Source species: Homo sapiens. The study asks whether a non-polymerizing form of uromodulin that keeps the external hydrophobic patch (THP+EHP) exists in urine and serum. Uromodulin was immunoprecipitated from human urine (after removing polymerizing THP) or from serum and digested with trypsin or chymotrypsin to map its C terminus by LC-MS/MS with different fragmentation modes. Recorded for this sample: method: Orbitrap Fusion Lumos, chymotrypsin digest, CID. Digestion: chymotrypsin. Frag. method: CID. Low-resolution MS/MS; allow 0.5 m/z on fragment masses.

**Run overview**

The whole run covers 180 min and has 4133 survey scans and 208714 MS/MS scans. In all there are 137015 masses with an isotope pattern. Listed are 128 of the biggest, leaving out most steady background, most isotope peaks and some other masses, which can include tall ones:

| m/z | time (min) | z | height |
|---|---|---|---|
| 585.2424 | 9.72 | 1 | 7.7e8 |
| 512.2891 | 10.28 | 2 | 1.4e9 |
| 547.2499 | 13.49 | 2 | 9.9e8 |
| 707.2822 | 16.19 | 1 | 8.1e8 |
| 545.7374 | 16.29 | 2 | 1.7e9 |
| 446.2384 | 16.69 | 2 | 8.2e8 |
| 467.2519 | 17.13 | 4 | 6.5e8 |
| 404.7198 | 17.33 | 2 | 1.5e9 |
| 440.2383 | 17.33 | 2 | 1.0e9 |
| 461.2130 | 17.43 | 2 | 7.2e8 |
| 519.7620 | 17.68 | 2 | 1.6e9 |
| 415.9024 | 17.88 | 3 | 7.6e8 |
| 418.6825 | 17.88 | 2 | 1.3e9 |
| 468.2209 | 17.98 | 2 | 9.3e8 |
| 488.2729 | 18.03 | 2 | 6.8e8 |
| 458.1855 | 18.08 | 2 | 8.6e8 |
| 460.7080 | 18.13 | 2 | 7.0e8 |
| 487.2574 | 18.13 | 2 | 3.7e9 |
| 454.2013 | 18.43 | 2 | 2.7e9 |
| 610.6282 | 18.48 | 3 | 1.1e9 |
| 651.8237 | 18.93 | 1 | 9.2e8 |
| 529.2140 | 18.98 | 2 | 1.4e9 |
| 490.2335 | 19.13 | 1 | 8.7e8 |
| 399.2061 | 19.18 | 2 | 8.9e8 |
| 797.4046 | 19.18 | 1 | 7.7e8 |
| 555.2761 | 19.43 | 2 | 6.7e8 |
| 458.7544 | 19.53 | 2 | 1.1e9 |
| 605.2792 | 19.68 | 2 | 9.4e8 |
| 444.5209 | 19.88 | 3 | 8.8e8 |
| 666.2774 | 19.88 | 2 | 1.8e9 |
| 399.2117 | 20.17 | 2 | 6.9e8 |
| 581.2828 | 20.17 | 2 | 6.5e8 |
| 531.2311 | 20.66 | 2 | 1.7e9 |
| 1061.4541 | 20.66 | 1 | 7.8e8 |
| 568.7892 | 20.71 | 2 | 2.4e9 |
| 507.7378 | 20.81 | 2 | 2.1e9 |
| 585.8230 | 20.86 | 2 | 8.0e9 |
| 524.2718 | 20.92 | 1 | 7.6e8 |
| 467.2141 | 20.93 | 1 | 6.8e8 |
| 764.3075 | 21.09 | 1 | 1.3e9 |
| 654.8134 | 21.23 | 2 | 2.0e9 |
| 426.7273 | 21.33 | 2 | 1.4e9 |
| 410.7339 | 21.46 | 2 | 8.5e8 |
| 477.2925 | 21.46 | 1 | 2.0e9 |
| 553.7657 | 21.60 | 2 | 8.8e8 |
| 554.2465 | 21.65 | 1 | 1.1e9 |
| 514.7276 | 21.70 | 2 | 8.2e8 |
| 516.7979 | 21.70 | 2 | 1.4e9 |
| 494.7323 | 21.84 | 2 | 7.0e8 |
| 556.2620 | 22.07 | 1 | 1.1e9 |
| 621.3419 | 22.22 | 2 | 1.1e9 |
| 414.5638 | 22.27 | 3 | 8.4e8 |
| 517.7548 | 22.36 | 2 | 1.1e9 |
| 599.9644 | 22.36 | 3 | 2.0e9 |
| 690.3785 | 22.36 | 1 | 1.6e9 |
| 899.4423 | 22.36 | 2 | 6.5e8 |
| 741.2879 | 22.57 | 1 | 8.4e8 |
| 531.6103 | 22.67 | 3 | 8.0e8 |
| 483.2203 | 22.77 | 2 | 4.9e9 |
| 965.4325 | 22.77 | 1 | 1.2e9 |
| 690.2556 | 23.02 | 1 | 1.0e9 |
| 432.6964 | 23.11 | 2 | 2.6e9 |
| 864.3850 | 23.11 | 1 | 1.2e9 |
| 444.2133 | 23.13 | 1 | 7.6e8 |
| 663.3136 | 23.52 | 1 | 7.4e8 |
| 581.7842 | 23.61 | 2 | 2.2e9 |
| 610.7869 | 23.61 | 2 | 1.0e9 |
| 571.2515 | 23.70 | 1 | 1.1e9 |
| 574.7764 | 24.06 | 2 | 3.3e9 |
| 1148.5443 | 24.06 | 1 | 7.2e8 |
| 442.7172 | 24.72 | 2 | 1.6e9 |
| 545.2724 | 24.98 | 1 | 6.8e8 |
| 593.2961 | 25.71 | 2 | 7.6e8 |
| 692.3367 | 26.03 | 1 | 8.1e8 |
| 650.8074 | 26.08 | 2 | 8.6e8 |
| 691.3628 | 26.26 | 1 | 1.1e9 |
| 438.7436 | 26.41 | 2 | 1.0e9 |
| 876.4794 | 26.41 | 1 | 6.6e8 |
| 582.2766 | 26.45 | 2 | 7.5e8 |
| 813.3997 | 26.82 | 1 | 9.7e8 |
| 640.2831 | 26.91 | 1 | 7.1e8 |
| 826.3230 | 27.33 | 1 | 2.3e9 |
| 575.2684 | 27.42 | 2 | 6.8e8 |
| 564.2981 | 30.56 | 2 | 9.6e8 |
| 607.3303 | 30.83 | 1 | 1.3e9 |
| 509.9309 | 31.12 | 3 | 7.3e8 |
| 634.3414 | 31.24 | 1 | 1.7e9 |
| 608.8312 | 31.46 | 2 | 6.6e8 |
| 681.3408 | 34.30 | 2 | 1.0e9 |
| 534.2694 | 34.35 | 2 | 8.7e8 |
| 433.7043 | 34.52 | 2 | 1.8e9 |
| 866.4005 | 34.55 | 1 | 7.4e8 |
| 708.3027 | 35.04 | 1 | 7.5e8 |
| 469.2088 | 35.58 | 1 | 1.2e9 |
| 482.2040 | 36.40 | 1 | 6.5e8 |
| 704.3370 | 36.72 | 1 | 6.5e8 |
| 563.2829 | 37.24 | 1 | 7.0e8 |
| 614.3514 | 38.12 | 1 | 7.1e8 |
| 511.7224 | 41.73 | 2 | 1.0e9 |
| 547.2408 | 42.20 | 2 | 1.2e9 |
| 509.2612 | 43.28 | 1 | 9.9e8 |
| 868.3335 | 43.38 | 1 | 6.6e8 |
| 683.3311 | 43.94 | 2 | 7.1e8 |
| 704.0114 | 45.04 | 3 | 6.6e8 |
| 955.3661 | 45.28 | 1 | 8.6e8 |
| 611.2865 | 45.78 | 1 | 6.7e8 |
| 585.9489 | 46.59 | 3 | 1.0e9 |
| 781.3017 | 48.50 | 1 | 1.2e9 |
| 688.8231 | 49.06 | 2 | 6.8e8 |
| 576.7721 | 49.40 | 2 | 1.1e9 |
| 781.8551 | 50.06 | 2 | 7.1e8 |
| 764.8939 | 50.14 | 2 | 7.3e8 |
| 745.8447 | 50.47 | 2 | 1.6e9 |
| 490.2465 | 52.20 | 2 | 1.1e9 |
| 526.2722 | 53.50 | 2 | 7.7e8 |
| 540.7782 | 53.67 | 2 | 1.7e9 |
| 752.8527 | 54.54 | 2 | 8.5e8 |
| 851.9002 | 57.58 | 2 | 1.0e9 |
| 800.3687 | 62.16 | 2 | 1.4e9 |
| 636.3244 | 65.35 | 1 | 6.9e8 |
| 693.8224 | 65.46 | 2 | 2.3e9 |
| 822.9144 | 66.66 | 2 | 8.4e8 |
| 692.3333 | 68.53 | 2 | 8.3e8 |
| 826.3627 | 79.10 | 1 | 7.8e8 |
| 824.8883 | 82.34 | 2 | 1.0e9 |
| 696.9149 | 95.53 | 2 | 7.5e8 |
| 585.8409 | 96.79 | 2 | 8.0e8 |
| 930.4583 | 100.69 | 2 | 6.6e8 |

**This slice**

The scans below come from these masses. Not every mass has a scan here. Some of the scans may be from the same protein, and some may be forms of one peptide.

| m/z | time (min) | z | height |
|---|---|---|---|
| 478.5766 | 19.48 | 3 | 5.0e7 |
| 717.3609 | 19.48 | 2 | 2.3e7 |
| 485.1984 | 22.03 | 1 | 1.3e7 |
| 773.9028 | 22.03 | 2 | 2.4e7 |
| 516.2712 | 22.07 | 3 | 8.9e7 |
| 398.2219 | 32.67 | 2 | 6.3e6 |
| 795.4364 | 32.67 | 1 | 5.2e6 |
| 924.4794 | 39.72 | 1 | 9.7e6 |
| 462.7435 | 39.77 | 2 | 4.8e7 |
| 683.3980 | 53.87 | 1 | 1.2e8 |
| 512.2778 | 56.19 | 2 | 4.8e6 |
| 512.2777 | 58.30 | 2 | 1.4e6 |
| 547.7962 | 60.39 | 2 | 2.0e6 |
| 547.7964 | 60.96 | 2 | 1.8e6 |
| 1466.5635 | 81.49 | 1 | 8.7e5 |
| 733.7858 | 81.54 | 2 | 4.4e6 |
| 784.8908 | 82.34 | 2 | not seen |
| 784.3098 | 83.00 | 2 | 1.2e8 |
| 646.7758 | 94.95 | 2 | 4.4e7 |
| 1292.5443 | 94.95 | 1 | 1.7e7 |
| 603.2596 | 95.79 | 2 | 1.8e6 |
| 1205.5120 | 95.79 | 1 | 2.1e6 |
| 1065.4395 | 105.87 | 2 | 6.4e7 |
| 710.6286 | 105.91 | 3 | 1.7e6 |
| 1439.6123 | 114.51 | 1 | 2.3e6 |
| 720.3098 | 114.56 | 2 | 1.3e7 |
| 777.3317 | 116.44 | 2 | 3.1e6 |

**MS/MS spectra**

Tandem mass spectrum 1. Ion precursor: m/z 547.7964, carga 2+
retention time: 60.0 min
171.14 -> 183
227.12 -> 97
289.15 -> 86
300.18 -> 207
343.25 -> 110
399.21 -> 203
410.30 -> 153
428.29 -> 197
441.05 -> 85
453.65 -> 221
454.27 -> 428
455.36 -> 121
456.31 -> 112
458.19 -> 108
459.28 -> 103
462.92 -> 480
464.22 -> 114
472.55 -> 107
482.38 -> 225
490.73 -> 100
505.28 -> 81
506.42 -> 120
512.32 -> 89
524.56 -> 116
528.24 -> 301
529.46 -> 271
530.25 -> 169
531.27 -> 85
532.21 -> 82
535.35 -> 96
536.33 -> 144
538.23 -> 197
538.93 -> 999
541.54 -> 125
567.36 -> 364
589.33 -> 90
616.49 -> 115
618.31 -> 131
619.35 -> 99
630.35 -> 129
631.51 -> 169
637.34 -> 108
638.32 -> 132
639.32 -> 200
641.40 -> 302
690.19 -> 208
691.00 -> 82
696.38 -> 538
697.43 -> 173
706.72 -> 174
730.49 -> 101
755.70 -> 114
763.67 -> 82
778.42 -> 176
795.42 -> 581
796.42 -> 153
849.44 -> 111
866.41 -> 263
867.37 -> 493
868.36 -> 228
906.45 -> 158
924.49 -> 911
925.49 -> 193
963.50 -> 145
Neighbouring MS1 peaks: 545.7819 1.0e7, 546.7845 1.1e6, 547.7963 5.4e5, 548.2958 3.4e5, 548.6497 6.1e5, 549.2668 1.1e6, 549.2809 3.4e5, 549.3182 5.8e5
Interpretation: AVEVEIHAGGL
Confidence in the match: high, 99%
Competing matches: -
Peak labels:
171.14 b2
300.18 b3
399.21 b4
454.27 y5
455.36 y5 M+1
462.92 y9²⁺
512.32 y10²⁺
528.24 b5
538.93 p-H2O²⁺
567.36 y6
641.40 b6
696.38 y7
697.43 y7 M+1
778.42 b7
795.42 y8
796.42 y8 M+1
849.44 b8
906.45 b9
924.49 y9
925.49 y9 M+1
963.50 b10

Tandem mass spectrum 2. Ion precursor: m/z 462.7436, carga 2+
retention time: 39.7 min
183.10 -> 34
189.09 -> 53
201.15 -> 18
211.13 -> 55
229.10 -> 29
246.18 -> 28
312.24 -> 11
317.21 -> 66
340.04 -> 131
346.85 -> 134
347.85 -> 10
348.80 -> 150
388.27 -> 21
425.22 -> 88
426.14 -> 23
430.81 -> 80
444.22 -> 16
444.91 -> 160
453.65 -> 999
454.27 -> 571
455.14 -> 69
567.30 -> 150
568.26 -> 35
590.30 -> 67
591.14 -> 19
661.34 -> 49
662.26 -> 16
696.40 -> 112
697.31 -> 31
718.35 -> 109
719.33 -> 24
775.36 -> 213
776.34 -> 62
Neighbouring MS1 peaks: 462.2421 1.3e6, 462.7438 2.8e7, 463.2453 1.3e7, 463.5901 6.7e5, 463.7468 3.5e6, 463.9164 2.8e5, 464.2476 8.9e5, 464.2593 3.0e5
Compared with scan 1, the neutral mass is about 170.11 Da lighter. The peaks in common include scan 1's y5, y6 and y7. Shifted by that mass: scan 1's b4 to 229.10 (b2 here).
Interpretation: EVEIHAGGL
Confidence in the match: high, 99%
Competing matches: -
Peak labels:
189.09 y2
201.15 a2
211.13 b2-H2O
229.10 b2
246.18 y3
317.21 y4
348.80 y7²⁺
453.65 p-H2O²⁺
454.27 y5
455.14 y5 M+1
567.30 y6
568.26 y6 M+1
590.30 b5-H2O
591.14 b5-H2O M+1
661.34 b6-H2O
662.26 b6-H2O M+1
696.40 y7
697.31 y7 M+1
718.35 b7-H2O
719.33 b7-H2O M+1
775.36 b8-H2O
776.34 b8-H2O M+1

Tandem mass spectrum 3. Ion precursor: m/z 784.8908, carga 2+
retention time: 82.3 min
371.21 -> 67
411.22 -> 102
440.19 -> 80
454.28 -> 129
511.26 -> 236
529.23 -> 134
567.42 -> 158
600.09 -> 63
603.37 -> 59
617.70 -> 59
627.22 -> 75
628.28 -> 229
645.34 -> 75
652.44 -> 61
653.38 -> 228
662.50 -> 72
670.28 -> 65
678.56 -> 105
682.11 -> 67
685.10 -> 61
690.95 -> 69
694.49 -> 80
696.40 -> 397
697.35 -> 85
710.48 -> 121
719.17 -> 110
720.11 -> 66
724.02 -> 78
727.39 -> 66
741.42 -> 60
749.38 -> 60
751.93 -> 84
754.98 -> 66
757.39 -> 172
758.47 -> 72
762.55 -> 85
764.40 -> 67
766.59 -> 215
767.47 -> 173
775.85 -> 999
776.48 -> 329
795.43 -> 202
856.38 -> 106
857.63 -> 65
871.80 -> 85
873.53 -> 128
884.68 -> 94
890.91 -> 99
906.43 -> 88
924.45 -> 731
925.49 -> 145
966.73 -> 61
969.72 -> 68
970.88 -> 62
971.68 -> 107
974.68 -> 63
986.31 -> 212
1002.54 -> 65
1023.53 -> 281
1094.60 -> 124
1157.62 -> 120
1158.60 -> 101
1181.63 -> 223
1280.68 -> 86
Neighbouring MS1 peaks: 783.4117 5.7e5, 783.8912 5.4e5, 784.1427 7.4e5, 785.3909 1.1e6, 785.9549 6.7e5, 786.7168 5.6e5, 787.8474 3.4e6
Compared with scan 1, the neutral mass is about 474.19 Da heavier. The peaks in common include that scan's y5, y6, y7, y8 and y9. Moved by the same mass: that scan's b2 to 645.34 (b6 here), b4 to 873.53 (b8 here), b5 to 1002.54 (b9 here).
Interpretation: QC[Carbamidomethyl]VSAVEVEIHAGGL
Confidence in the match: high, 99%
Competing matches: -
Peak labels:
371.21 b3-NH3
454.28 y5
529.23 b5-NH3
567.42 y6
627.22 b6-H2O
628.28 b6-NH3
645.34 b6
696.40 y7
697.35 y7 M+1
757.39 b7-NH3
758.47 b7-NH3 M+1
775.85 p-H2O²⁺
795.43 y8
856.38 b8-NH3
873.53 b8
906.43 y9-H2O
924.45 y9
925.49 y9 M+1
1002.54 b9
1023.53 y10
1094.60 y11
1181.63 y12
1280.68 y13

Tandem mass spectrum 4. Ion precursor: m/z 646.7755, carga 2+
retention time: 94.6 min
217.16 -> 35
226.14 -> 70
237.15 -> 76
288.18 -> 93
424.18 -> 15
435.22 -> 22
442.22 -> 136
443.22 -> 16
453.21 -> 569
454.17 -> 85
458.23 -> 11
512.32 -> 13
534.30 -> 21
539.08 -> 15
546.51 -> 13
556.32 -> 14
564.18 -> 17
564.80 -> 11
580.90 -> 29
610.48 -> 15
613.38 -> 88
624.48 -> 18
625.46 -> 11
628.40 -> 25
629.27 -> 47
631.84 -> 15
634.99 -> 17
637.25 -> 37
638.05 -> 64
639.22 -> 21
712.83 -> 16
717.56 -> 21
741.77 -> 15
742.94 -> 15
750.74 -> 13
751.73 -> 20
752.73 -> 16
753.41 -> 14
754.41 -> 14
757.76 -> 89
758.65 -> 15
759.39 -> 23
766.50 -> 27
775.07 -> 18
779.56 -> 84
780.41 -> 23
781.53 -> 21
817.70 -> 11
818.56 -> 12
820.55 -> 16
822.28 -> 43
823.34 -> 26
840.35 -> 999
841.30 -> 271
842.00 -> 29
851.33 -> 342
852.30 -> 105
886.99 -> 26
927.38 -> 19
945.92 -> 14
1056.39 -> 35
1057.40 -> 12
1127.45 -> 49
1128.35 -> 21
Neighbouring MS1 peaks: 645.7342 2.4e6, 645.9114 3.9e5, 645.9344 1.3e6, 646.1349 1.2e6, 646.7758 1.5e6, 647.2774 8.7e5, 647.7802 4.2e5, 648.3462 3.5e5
Interpretation: SEPQPDWSEAF
Confidence in the match: high, 99%
Competing matches: -
Peak labels:
217.16 b2
237.15 y2
435.22 y4-H2O
442.22 b4
443.22 b4 M+1
453.21 y4
454.17 y4 M+1
637.25 b6-NH3
822.28 b7-H2O
840.35 b7
841.30 b7 M+1
851.33 y7
852.30 y7 M+1
1056.39 b9
1057.40 b9 M+1
1127.45 b10
1128.35 b10 M+1

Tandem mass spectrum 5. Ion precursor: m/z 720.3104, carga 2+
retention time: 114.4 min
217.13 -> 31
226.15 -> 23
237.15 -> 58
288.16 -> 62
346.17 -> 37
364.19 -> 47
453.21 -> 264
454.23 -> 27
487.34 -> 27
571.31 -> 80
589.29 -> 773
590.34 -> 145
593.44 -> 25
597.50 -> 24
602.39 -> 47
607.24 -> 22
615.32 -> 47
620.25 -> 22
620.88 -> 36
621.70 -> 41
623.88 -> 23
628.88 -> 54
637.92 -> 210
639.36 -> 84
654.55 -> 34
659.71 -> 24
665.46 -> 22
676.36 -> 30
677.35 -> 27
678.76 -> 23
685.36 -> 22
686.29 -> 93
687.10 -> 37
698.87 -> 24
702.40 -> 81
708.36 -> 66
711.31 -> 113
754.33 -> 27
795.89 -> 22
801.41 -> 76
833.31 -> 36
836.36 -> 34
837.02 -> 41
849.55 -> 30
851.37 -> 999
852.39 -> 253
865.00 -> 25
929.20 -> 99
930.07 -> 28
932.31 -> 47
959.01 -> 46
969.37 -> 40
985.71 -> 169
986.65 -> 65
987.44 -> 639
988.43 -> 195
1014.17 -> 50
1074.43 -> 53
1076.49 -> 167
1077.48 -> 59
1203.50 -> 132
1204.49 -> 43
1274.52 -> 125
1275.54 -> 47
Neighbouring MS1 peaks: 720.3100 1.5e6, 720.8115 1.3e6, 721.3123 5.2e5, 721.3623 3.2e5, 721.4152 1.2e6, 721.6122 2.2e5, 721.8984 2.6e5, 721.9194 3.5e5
Compared with scan 4, the neutral mass is about 147.07 Da heavier. The peaks in common include that scan's y2, y4 and y7. Moved by the same mass: that scan's b2 to 364.19 (b3 here), b4 to 589.29 (b5 here), b7 to 987.44 (b8 here), b9 to 1203.50 (b10 here), b10 to 1274.52 (b11 here).
Interpretation: FSEPQPDWSEAF
Confidence in the match: high, 99%
Competing matches: -
Peak labels:
217.13 b2-H2O
237.15 y2
346.17 b3-H2O
364.19 b3
453.21 y4
454.23 y4 M+1
571.31 b5-H2O
589.29 b5
590.34 b5 M+1
639.36 y5
686.29 b6
687.10 b6 M+1
711.31 p-H2O²⁺
754.33 y6
801.41 b7
833.31 y7-H2O
851.37 y7
852.39 y7 M+1
969.37 b8-H2O
987.44 b8
988.43 b8 M+1
1074.43 b9
1076.49 y9
1077.48 y9 M+1
1203.50 b10
1204.49 b10 M+1
1274.52 b11

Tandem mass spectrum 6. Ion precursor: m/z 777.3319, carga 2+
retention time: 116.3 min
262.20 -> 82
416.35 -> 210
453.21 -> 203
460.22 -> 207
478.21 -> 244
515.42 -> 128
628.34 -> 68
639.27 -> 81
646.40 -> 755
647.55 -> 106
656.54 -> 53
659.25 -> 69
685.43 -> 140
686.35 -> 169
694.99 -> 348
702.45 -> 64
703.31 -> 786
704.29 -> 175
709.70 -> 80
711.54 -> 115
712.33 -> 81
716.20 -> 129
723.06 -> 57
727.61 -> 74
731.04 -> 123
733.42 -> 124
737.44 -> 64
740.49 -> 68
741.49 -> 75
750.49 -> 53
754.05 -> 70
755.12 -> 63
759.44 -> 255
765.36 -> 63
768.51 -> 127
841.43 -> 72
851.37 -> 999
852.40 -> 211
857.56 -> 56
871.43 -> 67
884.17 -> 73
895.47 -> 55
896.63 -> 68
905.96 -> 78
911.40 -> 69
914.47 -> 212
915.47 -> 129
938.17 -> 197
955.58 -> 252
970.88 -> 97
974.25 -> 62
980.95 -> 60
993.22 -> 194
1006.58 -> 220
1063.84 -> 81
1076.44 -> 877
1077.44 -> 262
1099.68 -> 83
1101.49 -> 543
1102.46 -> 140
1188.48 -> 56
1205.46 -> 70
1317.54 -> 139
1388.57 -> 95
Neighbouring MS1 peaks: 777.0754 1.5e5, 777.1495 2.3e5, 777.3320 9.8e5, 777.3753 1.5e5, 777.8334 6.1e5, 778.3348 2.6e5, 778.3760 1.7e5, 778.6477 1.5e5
Relative to scan 5, this peptide measures about 114.04 Da heavier. The peaks in common include scan 5's y4, y5, y7 and y9. Moved by the same mass: that scan's b3 to 478.21 (b4 here), b5 to 703.31 (b6 here), b8 to 1101.49 (b9 here), b10 to 1317.54 (b11 here), b11 to 1388.57 (b12 here).
Interpretation: NFSEPQPDWSEAF
Confidence in the match: high, 99%
Competing matches: -
Peak labels:
262.20 b2
453.21 y4
460.22 b4-H2O
478.21 b4
639.27 y5
686.35 b6-NH3
703.31 b6
704.29 b6 M+1
768.51 p-H2O²⁺
851.37 y7
852.40 y7 M+1
1076.44 y9
1077.44 y9 M+1
1101.49 b9
1102.46 b9 M+1
1205.46 y10
1317.54 b11
1388.57 b12

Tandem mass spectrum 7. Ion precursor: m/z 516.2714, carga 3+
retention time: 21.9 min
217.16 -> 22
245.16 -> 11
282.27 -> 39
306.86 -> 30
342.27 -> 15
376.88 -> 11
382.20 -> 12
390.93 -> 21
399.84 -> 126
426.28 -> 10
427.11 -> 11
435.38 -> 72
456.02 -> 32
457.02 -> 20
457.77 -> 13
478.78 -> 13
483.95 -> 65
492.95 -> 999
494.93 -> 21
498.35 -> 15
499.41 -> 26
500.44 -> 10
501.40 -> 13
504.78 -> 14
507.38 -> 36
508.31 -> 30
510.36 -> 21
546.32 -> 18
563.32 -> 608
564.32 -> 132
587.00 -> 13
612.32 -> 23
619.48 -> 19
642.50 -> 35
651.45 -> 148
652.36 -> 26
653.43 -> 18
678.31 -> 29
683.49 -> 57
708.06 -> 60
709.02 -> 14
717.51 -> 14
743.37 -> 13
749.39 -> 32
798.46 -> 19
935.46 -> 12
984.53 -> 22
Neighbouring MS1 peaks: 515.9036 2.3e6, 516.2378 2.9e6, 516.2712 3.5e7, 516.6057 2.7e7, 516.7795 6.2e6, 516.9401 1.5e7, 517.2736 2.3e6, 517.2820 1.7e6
Interpretation: LKRVDADADPRQY
Confidence in the match: high, 99%
Competing matches: -
Peak labels:
282.27 y4²⁺
306.86 b5²⁺
390.93 b7-H2O²⁺
399.84 b7²⁺
435.38 b8²⁺
483.95 b9-H2O²⁺
492.95 b9²⁺
510.36 p-H2O³⁺
563.32 y4
564.32 y4 M+1
612.32 b5
678.31 y5
749.39 y6
798.46 b7
935.46 y8
984.53 b9

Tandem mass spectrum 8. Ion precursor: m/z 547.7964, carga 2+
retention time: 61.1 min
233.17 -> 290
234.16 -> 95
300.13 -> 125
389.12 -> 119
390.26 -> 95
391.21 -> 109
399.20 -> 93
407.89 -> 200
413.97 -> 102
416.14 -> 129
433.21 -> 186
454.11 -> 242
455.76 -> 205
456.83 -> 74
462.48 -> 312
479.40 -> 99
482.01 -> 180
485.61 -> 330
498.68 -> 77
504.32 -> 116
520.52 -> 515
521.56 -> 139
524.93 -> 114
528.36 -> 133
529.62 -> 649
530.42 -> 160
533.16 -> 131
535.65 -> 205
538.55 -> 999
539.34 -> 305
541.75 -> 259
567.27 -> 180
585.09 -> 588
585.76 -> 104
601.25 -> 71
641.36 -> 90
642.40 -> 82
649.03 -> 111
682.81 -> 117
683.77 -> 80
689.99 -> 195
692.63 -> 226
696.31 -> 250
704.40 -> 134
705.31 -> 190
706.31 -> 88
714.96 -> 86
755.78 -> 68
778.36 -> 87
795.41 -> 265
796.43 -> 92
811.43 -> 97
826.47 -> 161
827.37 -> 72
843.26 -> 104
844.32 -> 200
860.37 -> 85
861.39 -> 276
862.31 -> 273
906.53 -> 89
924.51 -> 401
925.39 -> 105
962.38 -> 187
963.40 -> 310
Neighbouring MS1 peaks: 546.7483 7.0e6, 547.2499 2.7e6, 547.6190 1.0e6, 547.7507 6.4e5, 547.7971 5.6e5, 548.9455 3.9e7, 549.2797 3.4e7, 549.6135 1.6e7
The same precursor as scan 1. Recurring here: that scan's b6, b7, b10, y5, y6, y7, y8 and y9.
Interpretation: AVEVEIHAGGL
Confidence in the match: high, 99%
Competing matches: -
Peak labels:
300.13 b3
399.20 b4
454.11 y5
528.36 b5
538.55 p-H2O²⁺
567.27 y6
641.36 b6
696.31 y7
778.36 b7
795.41 y8
796.43 y8 M+1
924.51 y9
925.39 y9 M+1
963.40 b10

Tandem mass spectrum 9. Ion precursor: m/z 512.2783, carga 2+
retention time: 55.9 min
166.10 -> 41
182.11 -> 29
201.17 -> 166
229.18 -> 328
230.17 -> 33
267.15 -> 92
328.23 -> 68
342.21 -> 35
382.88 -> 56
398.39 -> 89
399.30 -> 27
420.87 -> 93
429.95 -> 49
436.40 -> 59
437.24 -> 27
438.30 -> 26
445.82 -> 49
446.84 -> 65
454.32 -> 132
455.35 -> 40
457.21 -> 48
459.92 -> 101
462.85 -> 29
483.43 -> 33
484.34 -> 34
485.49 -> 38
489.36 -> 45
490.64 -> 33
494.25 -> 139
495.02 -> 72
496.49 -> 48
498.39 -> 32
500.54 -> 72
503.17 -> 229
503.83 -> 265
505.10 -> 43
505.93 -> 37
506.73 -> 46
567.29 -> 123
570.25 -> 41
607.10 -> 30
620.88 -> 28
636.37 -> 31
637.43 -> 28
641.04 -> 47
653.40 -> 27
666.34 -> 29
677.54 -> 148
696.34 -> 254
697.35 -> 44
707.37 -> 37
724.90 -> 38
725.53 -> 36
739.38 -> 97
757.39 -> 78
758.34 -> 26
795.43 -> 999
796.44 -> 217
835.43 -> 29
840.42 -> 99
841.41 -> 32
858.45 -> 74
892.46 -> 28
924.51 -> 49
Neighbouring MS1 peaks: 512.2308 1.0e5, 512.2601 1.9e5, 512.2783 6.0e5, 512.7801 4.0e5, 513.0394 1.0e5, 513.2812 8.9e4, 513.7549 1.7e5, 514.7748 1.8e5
Against scan 1, the neutral mass is about 71.04 Da lighter. The peaks in common include scan 1's y5, y6, y7, y8 and y9. Moved by the same mass: scan 1's b3 to 229.18 (b2 here), b4 to 328.23 (b3 here), b5 to 457.21 (b4 here), b6 to 570.25 (b5 here), b7 to 707.37 (b6 here).
Interpretation: VEVEIHAGGL
Confidence in the match: high, 99%
Competing matches: -
Peak labels:
201.17 a2
229.18 b2
328.23 b3
398.39 y8²⁺
454.32 y5
455.35 y5 M+1
457.21 b4
503.17 p-H2O²⁺
567.29 y6
570.25 b5
696.34 y7
697.35 y7 M+1
707.37 b6
795.43 y8
796.44 y8 M+1
835.43 b8
892.46 b9
924.51 y9

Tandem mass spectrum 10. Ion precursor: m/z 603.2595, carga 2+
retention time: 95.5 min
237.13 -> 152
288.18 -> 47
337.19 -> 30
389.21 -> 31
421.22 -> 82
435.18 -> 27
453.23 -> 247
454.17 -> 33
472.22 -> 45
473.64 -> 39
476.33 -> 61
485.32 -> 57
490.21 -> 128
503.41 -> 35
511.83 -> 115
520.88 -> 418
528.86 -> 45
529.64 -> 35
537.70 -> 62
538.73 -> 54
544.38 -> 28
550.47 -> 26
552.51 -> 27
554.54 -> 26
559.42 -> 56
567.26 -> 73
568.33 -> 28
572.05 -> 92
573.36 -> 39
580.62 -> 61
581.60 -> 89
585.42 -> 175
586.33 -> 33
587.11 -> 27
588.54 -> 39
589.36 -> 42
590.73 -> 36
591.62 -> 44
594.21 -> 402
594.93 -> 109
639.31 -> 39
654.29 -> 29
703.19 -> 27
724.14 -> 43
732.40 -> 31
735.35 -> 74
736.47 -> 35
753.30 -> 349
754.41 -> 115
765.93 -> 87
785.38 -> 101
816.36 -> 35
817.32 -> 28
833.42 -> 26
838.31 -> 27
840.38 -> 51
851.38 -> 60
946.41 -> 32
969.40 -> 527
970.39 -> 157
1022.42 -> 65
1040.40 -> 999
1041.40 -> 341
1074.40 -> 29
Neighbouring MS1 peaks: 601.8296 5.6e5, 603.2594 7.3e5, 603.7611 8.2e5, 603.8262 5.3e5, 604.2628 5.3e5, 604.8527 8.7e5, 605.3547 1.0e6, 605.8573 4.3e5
Relative to scan 4, this peptide measures about 87.03 Da lighter. Recurring here: scan 4's y2, y4 and y7. Moved by the same mass: that scan's b7 to 753.30 (b6 here), b9 to 969.40 (b8 here), b10 to 1040.40 (b9 here).
Interpretation: EPQPDWSEAF
Confidence in the match: high, 99%
Competing matches: -
Peak labels:
237.13 y2
337.19 b3-H2O
453.23 y4
454.17 y4 M+1
567.26 b5
568.33 b5 M+1
594.21 p-H2O²⁺
639.31 y5
735.35 b6-H2O
736.47 b6-H2O M+1
753.30 b6
833.42 y7-H2O
840.38 b7
851.38 y7
969.40 b8
970.39 b8 M+1
1022.42 b9-H2O
1040.40 b9
1041.40 b9 M+1

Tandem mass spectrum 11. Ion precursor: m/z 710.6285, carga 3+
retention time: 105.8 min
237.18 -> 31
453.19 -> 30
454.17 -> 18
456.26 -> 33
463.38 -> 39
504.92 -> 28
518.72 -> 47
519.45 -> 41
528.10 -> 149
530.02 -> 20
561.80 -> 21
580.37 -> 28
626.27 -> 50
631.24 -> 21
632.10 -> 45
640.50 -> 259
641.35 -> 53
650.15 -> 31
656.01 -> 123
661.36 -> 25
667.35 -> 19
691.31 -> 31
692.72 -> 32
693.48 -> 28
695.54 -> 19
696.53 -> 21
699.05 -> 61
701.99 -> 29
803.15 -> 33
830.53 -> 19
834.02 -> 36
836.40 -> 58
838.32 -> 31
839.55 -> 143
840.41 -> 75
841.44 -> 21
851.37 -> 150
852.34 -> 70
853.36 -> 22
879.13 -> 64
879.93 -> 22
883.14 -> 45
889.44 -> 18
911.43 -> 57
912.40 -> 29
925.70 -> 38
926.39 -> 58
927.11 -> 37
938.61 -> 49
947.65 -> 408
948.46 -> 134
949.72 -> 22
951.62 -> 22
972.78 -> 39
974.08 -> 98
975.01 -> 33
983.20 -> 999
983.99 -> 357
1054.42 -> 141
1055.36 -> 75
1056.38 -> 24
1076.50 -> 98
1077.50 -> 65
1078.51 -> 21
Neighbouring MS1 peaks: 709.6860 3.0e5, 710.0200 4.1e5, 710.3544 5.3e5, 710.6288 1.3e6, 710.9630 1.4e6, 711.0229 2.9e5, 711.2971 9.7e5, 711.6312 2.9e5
Relative to scan 6, the neutral mass is about 576.21 Da heavier. Shared peaks include scan 6's y4, y7 and y9. Moved by the same mass: that scan's b2 to 838.32 (b6 here), b4 to 1054.42 (b8 here).
Interpretation: RC[Carbamidomethyl]VC[Carbamidomethyl]N[Deamidated]FSEPQPDWSEAF
Confidence in the match: fairly high, 95%
Competing matches: -
Peak labels:
237.18 y2
453.19 y4
528.10 b8²⁺
640.50 b10²⁺
691.31 b5
838.32 b6
839.55 b13²⁺
851.37 y7
852.34 y7 M+1
947.65 b15²⁺
974.08 b16-H2O²⁺
983.20 b16²⁺
1054.42 b8
1055.36 b8 M+1
1076.50 y9
1077.50 y9 M+1

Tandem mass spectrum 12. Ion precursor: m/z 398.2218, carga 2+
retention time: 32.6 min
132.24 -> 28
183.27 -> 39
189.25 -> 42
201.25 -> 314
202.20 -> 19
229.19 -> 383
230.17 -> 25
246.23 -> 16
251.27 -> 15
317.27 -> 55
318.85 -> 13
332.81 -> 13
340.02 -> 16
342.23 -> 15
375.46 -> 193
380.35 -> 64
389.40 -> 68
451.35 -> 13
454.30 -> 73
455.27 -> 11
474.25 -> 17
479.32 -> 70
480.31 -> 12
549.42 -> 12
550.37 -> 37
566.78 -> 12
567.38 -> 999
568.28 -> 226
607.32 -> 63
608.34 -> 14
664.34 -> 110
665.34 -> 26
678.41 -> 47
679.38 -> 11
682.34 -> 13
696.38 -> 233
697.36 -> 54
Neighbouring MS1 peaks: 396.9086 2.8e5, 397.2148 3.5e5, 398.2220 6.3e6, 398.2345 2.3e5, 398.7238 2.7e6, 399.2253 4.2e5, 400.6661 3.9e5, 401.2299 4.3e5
Relative to scan 2, the neutral mass is about 129.04 Da lighter. Shared peaks include that scan's y2, y3, y4, y5, y6 and y7.
Interpretation: VEIHAGGL
Confidence in the match: high, 99%
Competing matches: -
Peak labels:
132.24 y1
189.25 y2
201.25 a2
229.19 b2
246.23 y3
317.27 y4
389.40 p-H2O²⁺
454.30 y5
455.27 y5 M+1
479.32 b4
480.31 b4 M+1
550.37 b5
567.38 y6
568.28 y6 M+1
607.32 b6
608.34 b6 M+1
664.34 b7
665.34 b7 M+1
678.41 y7-H2O
679.38 y7-H2O M+1
696.38 y7
697.36 y7 M+1

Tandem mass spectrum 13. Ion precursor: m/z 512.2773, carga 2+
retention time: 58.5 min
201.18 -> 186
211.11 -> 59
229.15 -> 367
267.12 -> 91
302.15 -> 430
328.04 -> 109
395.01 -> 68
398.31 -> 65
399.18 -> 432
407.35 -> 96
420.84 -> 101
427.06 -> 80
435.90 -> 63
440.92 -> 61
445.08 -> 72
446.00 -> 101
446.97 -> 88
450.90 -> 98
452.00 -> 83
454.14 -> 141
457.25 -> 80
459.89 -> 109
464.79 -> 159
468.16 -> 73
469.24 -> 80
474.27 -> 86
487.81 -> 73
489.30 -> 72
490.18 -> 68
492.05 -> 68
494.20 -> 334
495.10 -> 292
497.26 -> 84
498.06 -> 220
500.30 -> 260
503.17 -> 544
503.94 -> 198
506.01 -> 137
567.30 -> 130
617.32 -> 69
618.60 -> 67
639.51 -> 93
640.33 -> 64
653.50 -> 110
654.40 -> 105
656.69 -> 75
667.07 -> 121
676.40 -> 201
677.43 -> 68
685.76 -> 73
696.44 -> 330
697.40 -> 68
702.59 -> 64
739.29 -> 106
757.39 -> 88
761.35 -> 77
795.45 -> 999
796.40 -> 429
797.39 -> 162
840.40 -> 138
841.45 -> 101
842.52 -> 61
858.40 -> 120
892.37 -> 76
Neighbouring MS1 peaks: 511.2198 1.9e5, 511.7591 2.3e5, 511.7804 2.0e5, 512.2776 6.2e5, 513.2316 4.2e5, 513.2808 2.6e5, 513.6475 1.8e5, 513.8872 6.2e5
The same precursor as scan 9, but 3 min later. Shared peaks include that scan's b3, b4, b9, y5, y6, y7, y8 and y8²⁺.
Interpretation: VEVEIHAGGL
Confidence in the match: high, 99%
Competing matches: -
Peak labels:
201.18 a2
211.11 b2-H2O
229.15 b2
328.04 b3
398.31 y8²⁺
454.14 y5
457.25 b4
503.17 p-H2O²⁺
567.30 y6
696.44 y7
697.40 y7 M+1
795.45 y8
796.40 y8 M+1
892.37 b9

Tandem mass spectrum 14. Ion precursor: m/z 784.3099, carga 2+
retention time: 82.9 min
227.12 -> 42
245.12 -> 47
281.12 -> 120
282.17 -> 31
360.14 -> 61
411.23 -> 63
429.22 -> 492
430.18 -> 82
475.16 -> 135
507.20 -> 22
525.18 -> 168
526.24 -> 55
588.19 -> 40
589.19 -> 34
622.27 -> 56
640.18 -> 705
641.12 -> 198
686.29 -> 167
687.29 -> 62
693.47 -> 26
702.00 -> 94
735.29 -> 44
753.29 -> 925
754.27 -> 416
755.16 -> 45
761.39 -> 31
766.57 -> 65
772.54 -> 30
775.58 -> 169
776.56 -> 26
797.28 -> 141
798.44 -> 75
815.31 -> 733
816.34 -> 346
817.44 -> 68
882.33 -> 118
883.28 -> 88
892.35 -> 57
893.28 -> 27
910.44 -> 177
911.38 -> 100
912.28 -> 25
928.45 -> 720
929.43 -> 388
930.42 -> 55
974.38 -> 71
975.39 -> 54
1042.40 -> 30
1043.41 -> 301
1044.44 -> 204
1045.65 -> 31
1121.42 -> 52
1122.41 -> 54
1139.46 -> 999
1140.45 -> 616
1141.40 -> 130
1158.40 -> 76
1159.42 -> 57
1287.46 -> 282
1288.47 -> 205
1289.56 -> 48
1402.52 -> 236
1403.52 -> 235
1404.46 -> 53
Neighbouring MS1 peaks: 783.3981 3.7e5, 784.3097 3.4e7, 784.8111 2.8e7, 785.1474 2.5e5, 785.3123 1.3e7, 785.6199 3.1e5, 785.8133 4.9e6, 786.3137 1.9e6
Interpretation: TTPEPC[Carbamidomethyl]ELDDEDF
Confidence in the match: high, 99%
Competing matches: -
Peak labels:
281.12 y2
411.23 b4-H2O
429.22 b4
430.18 b4 M+1
507.20 y4-H2O
525.18 y4
526.24 b5
622.27 y5-H2O
640.18 y5
641.12 y5 M+1
686.29 b6
687.29 b6 M+1
735.29 y6-H2O
753.29 y6
754.27 y6 M+1
775.58 p-H2O²⁺
797.28 b7-H2O
798.44 b7-H2O M+1
815.31 b7
816.34 b7 M+1
882.33 y7
910.44 b8-H2O
911.38 b8-H2O M+1
928.45 b8
929.43 b8 M+1
1042.40 y8
1043.41 b9
1044.44 b9 M+1
1121.42 y9-H2O
1139.46 y9
1140.45 y9 M+1
1158.40 b10
1159.42 b10 M+1
1287.46 b11
1288.47 b11 M+1
1402.52 b12
1403.52 b12 M+1

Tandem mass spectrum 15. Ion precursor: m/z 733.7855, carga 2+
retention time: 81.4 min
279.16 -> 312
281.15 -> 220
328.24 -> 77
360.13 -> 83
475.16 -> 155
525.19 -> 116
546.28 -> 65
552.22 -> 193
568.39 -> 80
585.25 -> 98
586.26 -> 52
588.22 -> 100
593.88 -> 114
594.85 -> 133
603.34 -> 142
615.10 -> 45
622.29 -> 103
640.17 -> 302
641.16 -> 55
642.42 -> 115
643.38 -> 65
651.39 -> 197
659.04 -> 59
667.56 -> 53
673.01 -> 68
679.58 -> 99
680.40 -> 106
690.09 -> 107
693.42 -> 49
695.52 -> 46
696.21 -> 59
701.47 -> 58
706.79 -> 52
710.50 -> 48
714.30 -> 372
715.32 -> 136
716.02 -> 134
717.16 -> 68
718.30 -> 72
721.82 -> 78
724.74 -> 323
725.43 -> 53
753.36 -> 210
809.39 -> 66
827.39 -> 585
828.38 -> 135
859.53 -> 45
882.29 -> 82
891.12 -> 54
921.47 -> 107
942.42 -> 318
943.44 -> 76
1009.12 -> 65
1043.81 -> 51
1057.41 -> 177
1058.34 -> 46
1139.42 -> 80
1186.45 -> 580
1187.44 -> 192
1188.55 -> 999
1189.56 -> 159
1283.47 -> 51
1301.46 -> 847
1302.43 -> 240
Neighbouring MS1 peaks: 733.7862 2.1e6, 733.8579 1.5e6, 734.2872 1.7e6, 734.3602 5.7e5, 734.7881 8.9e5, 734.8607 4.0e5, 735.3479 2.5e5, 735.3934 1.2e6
Relative to scan 14, the neutral mass is about 101.05 Da lighter. Shared peaks include that scan's y2, y4, y5, y6, y7 and y9. Shifted by that mass: that scan's b4 to 328.24 (b3 here), b6 to 585.25 (b5 here), b7 to 714.30 (b6 here), b8 to 827.39 (b7 here), b9 to 942.42 (b8 here).
Interpretation: TPEPC[Carbamidomethyl]ELDDEDF
Confidence in the match: high, 99%
Competing matches: -
Peak labels:
281.15 y2
328.24 b3
525.19 y4
585.25 b5
622.29 y5-H2O
640.17 y5
641.16 y5 M+1
696.21 b6-H2O
714.30 b6
715.32 b6 M+1
724.74 p-H2O²⁺
753.36 y6
809.39 b7-H2O
827.39 b7
828.38 b7 M+1
882.29 y7
942.42 b8
943.44 b8 M+1
1057.41 b9
1058.34 b9 M+1
1139.42 y9
1186.45 b10
1187.44 b10 M+1
1283.47 b11-H2O
1301.46 b11
1302.43 b11 M+1

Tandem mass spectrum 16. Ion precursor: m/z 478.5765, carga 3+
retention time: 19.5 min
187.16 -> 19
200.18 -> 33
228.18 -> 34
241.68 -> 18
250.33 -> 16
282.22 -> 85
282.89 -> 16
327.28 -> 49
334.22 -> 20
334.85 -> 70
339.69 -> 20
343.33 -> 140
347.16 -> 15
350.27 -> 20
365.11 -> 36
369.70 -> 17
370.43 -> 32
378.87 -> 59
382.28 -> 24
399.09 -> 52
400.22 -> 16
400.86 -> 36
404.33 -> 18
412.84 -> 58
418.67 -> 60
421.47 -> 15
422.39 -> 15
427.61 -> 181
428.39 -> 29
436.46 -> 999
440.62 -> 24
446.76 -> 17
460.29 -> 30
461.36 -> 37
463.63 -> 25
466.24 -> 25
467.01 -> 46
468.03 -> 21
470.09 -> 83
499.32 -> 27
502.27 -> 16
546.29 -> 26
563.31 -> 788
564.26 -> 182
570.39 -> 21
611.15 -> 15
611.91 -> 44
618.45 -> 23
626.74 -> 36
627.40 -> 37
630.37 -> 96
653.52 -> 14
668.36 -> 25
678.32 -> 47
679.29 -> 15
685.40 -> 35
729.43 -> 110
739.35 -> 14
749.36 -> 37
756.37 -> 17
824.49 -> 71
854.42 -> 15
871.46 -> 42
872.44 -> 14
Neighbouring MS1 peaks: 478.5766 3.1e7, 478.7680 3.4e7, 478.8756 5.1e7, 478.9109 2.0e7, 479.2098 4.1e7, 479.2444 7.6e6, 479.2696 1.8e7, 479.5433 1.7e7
Against scan 7, the neutral mass is about 113.08 Da lighter. Recurring here: that scan's y4, y4²⁺, y5 and y6. Shifted by that mass, divided by the ion's charge: that scan's b5 to 499.32 (b4 here), b7 to 685.40 (b6 here), b7²⁺ to 343.33 (b6²⁺ here), b8²⁺ to 378.87 (b7²⁺ here), b9 to 871.46 (b8 here).
Interpretation: KRVDADADPRQY
Confidence in the match: high, 99%
Competing matches: -
Peak labels:
282.22 y4²⁺
343.33 b6²⁺
378.87 b7²⁺
427.61 b8-H2O²⁺ or b8-NH3²⁺
436.46 b8²⁺
466.24 y3
499.32 b4
546.29 y4-NH3
563.31 y4
564.26 y4 M+1
570.39 b5
678.32 y5
679.29 y5 M+1
685.40 b6
749.36 y6
871.46 b8
872.44 b8 M+1

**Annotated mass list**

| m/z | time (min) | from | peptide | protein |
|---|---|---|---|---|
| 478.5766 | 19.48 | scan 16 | KRVDADADPRQY | CD14 |
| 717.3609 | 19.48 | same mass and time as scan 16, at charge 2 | KRVDADADPRQY | CD14 |
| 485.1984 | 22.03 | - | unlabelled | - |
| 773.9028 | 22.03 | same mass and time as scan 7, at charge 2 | LKRVDADADPRQY | CD14 |
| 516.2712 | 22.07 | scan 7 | LKRVDADADPRQY | CD14 |
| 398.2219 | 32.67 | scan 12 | VEIHAGGL | CD14 |
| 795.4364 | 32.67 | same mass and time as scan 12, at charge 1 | VEIHAGGL | CD14 |
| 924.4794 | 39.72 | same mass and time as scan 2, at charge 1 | EVEIHAGGL | CD14 |
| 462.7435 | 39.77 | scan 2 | EVEIHAGGL | CD14 |
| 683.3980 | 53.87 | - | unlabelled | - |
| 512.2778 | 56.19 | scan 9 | VEVEIHAGGL | CD14 |
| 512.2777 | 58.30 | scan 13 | VEVEIHAGGL | CD14 |
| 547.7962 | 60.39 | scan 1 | AVEVEIHAGGL | CD14 |
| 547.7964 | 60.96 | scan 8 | AVEVEIHAGGL | CD14 |
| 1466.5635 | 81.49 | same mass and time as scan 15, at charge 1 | TPEPC[Carbamidomethyl]ELDDEDF | CD14 |
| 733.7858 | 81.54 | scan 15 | TPEPC[Carbamidomethyl]ELDDEDF | CD14 |
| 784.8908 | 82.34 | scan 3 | QC[Carbamidomethyl]VSAVEVEIHAGGL | CD14 |
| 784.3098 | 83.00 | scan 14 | TTPEPC[Carbamidomethyl]ELDDEDF | CD14 |
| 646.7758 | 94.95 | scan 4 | SEPQPDWSEAF | CD14 |
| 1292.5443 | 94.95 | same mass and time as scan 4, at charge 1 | SEPQPDWSEAF | CD14 |
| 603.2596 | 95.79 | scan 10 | EPQPDWSEAF | CD14 |
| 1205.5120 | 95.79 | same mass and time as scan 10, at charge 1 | EPQPDWSEAF | CD14 |
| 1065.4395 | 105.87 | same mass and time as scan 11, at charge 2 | RC[Carbamidomethyl]VC[Carbamidomethyl]N[Deamidated]FSEPQPDWSEAF | CD14 |
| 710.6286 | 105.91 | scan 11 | RC[Carbamidomethyl]VC[Carbamidomethyl]N[Deamidated]FSEPQPDWSEAF | CD14 |
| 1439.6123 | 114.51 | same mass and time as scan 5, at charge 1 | FSEPQPDWSEAF | CD14 |
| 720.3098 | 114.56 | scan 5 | FSEPQPDWSEAF | CD14 |
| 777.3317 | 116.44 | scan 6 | NFSEPQPDWSEAF | CD14 |

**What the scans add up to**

- Scans 1, 2, 3, 4, 5, 6, 7, 8, 9, 10, 11, 12, 13, 14, 15 and 16: 14 peptides of Monocyte differentiation antigen CD14 (CD14, P08571). These scans cover residues 20-64 and 70-82 of its 375 residues.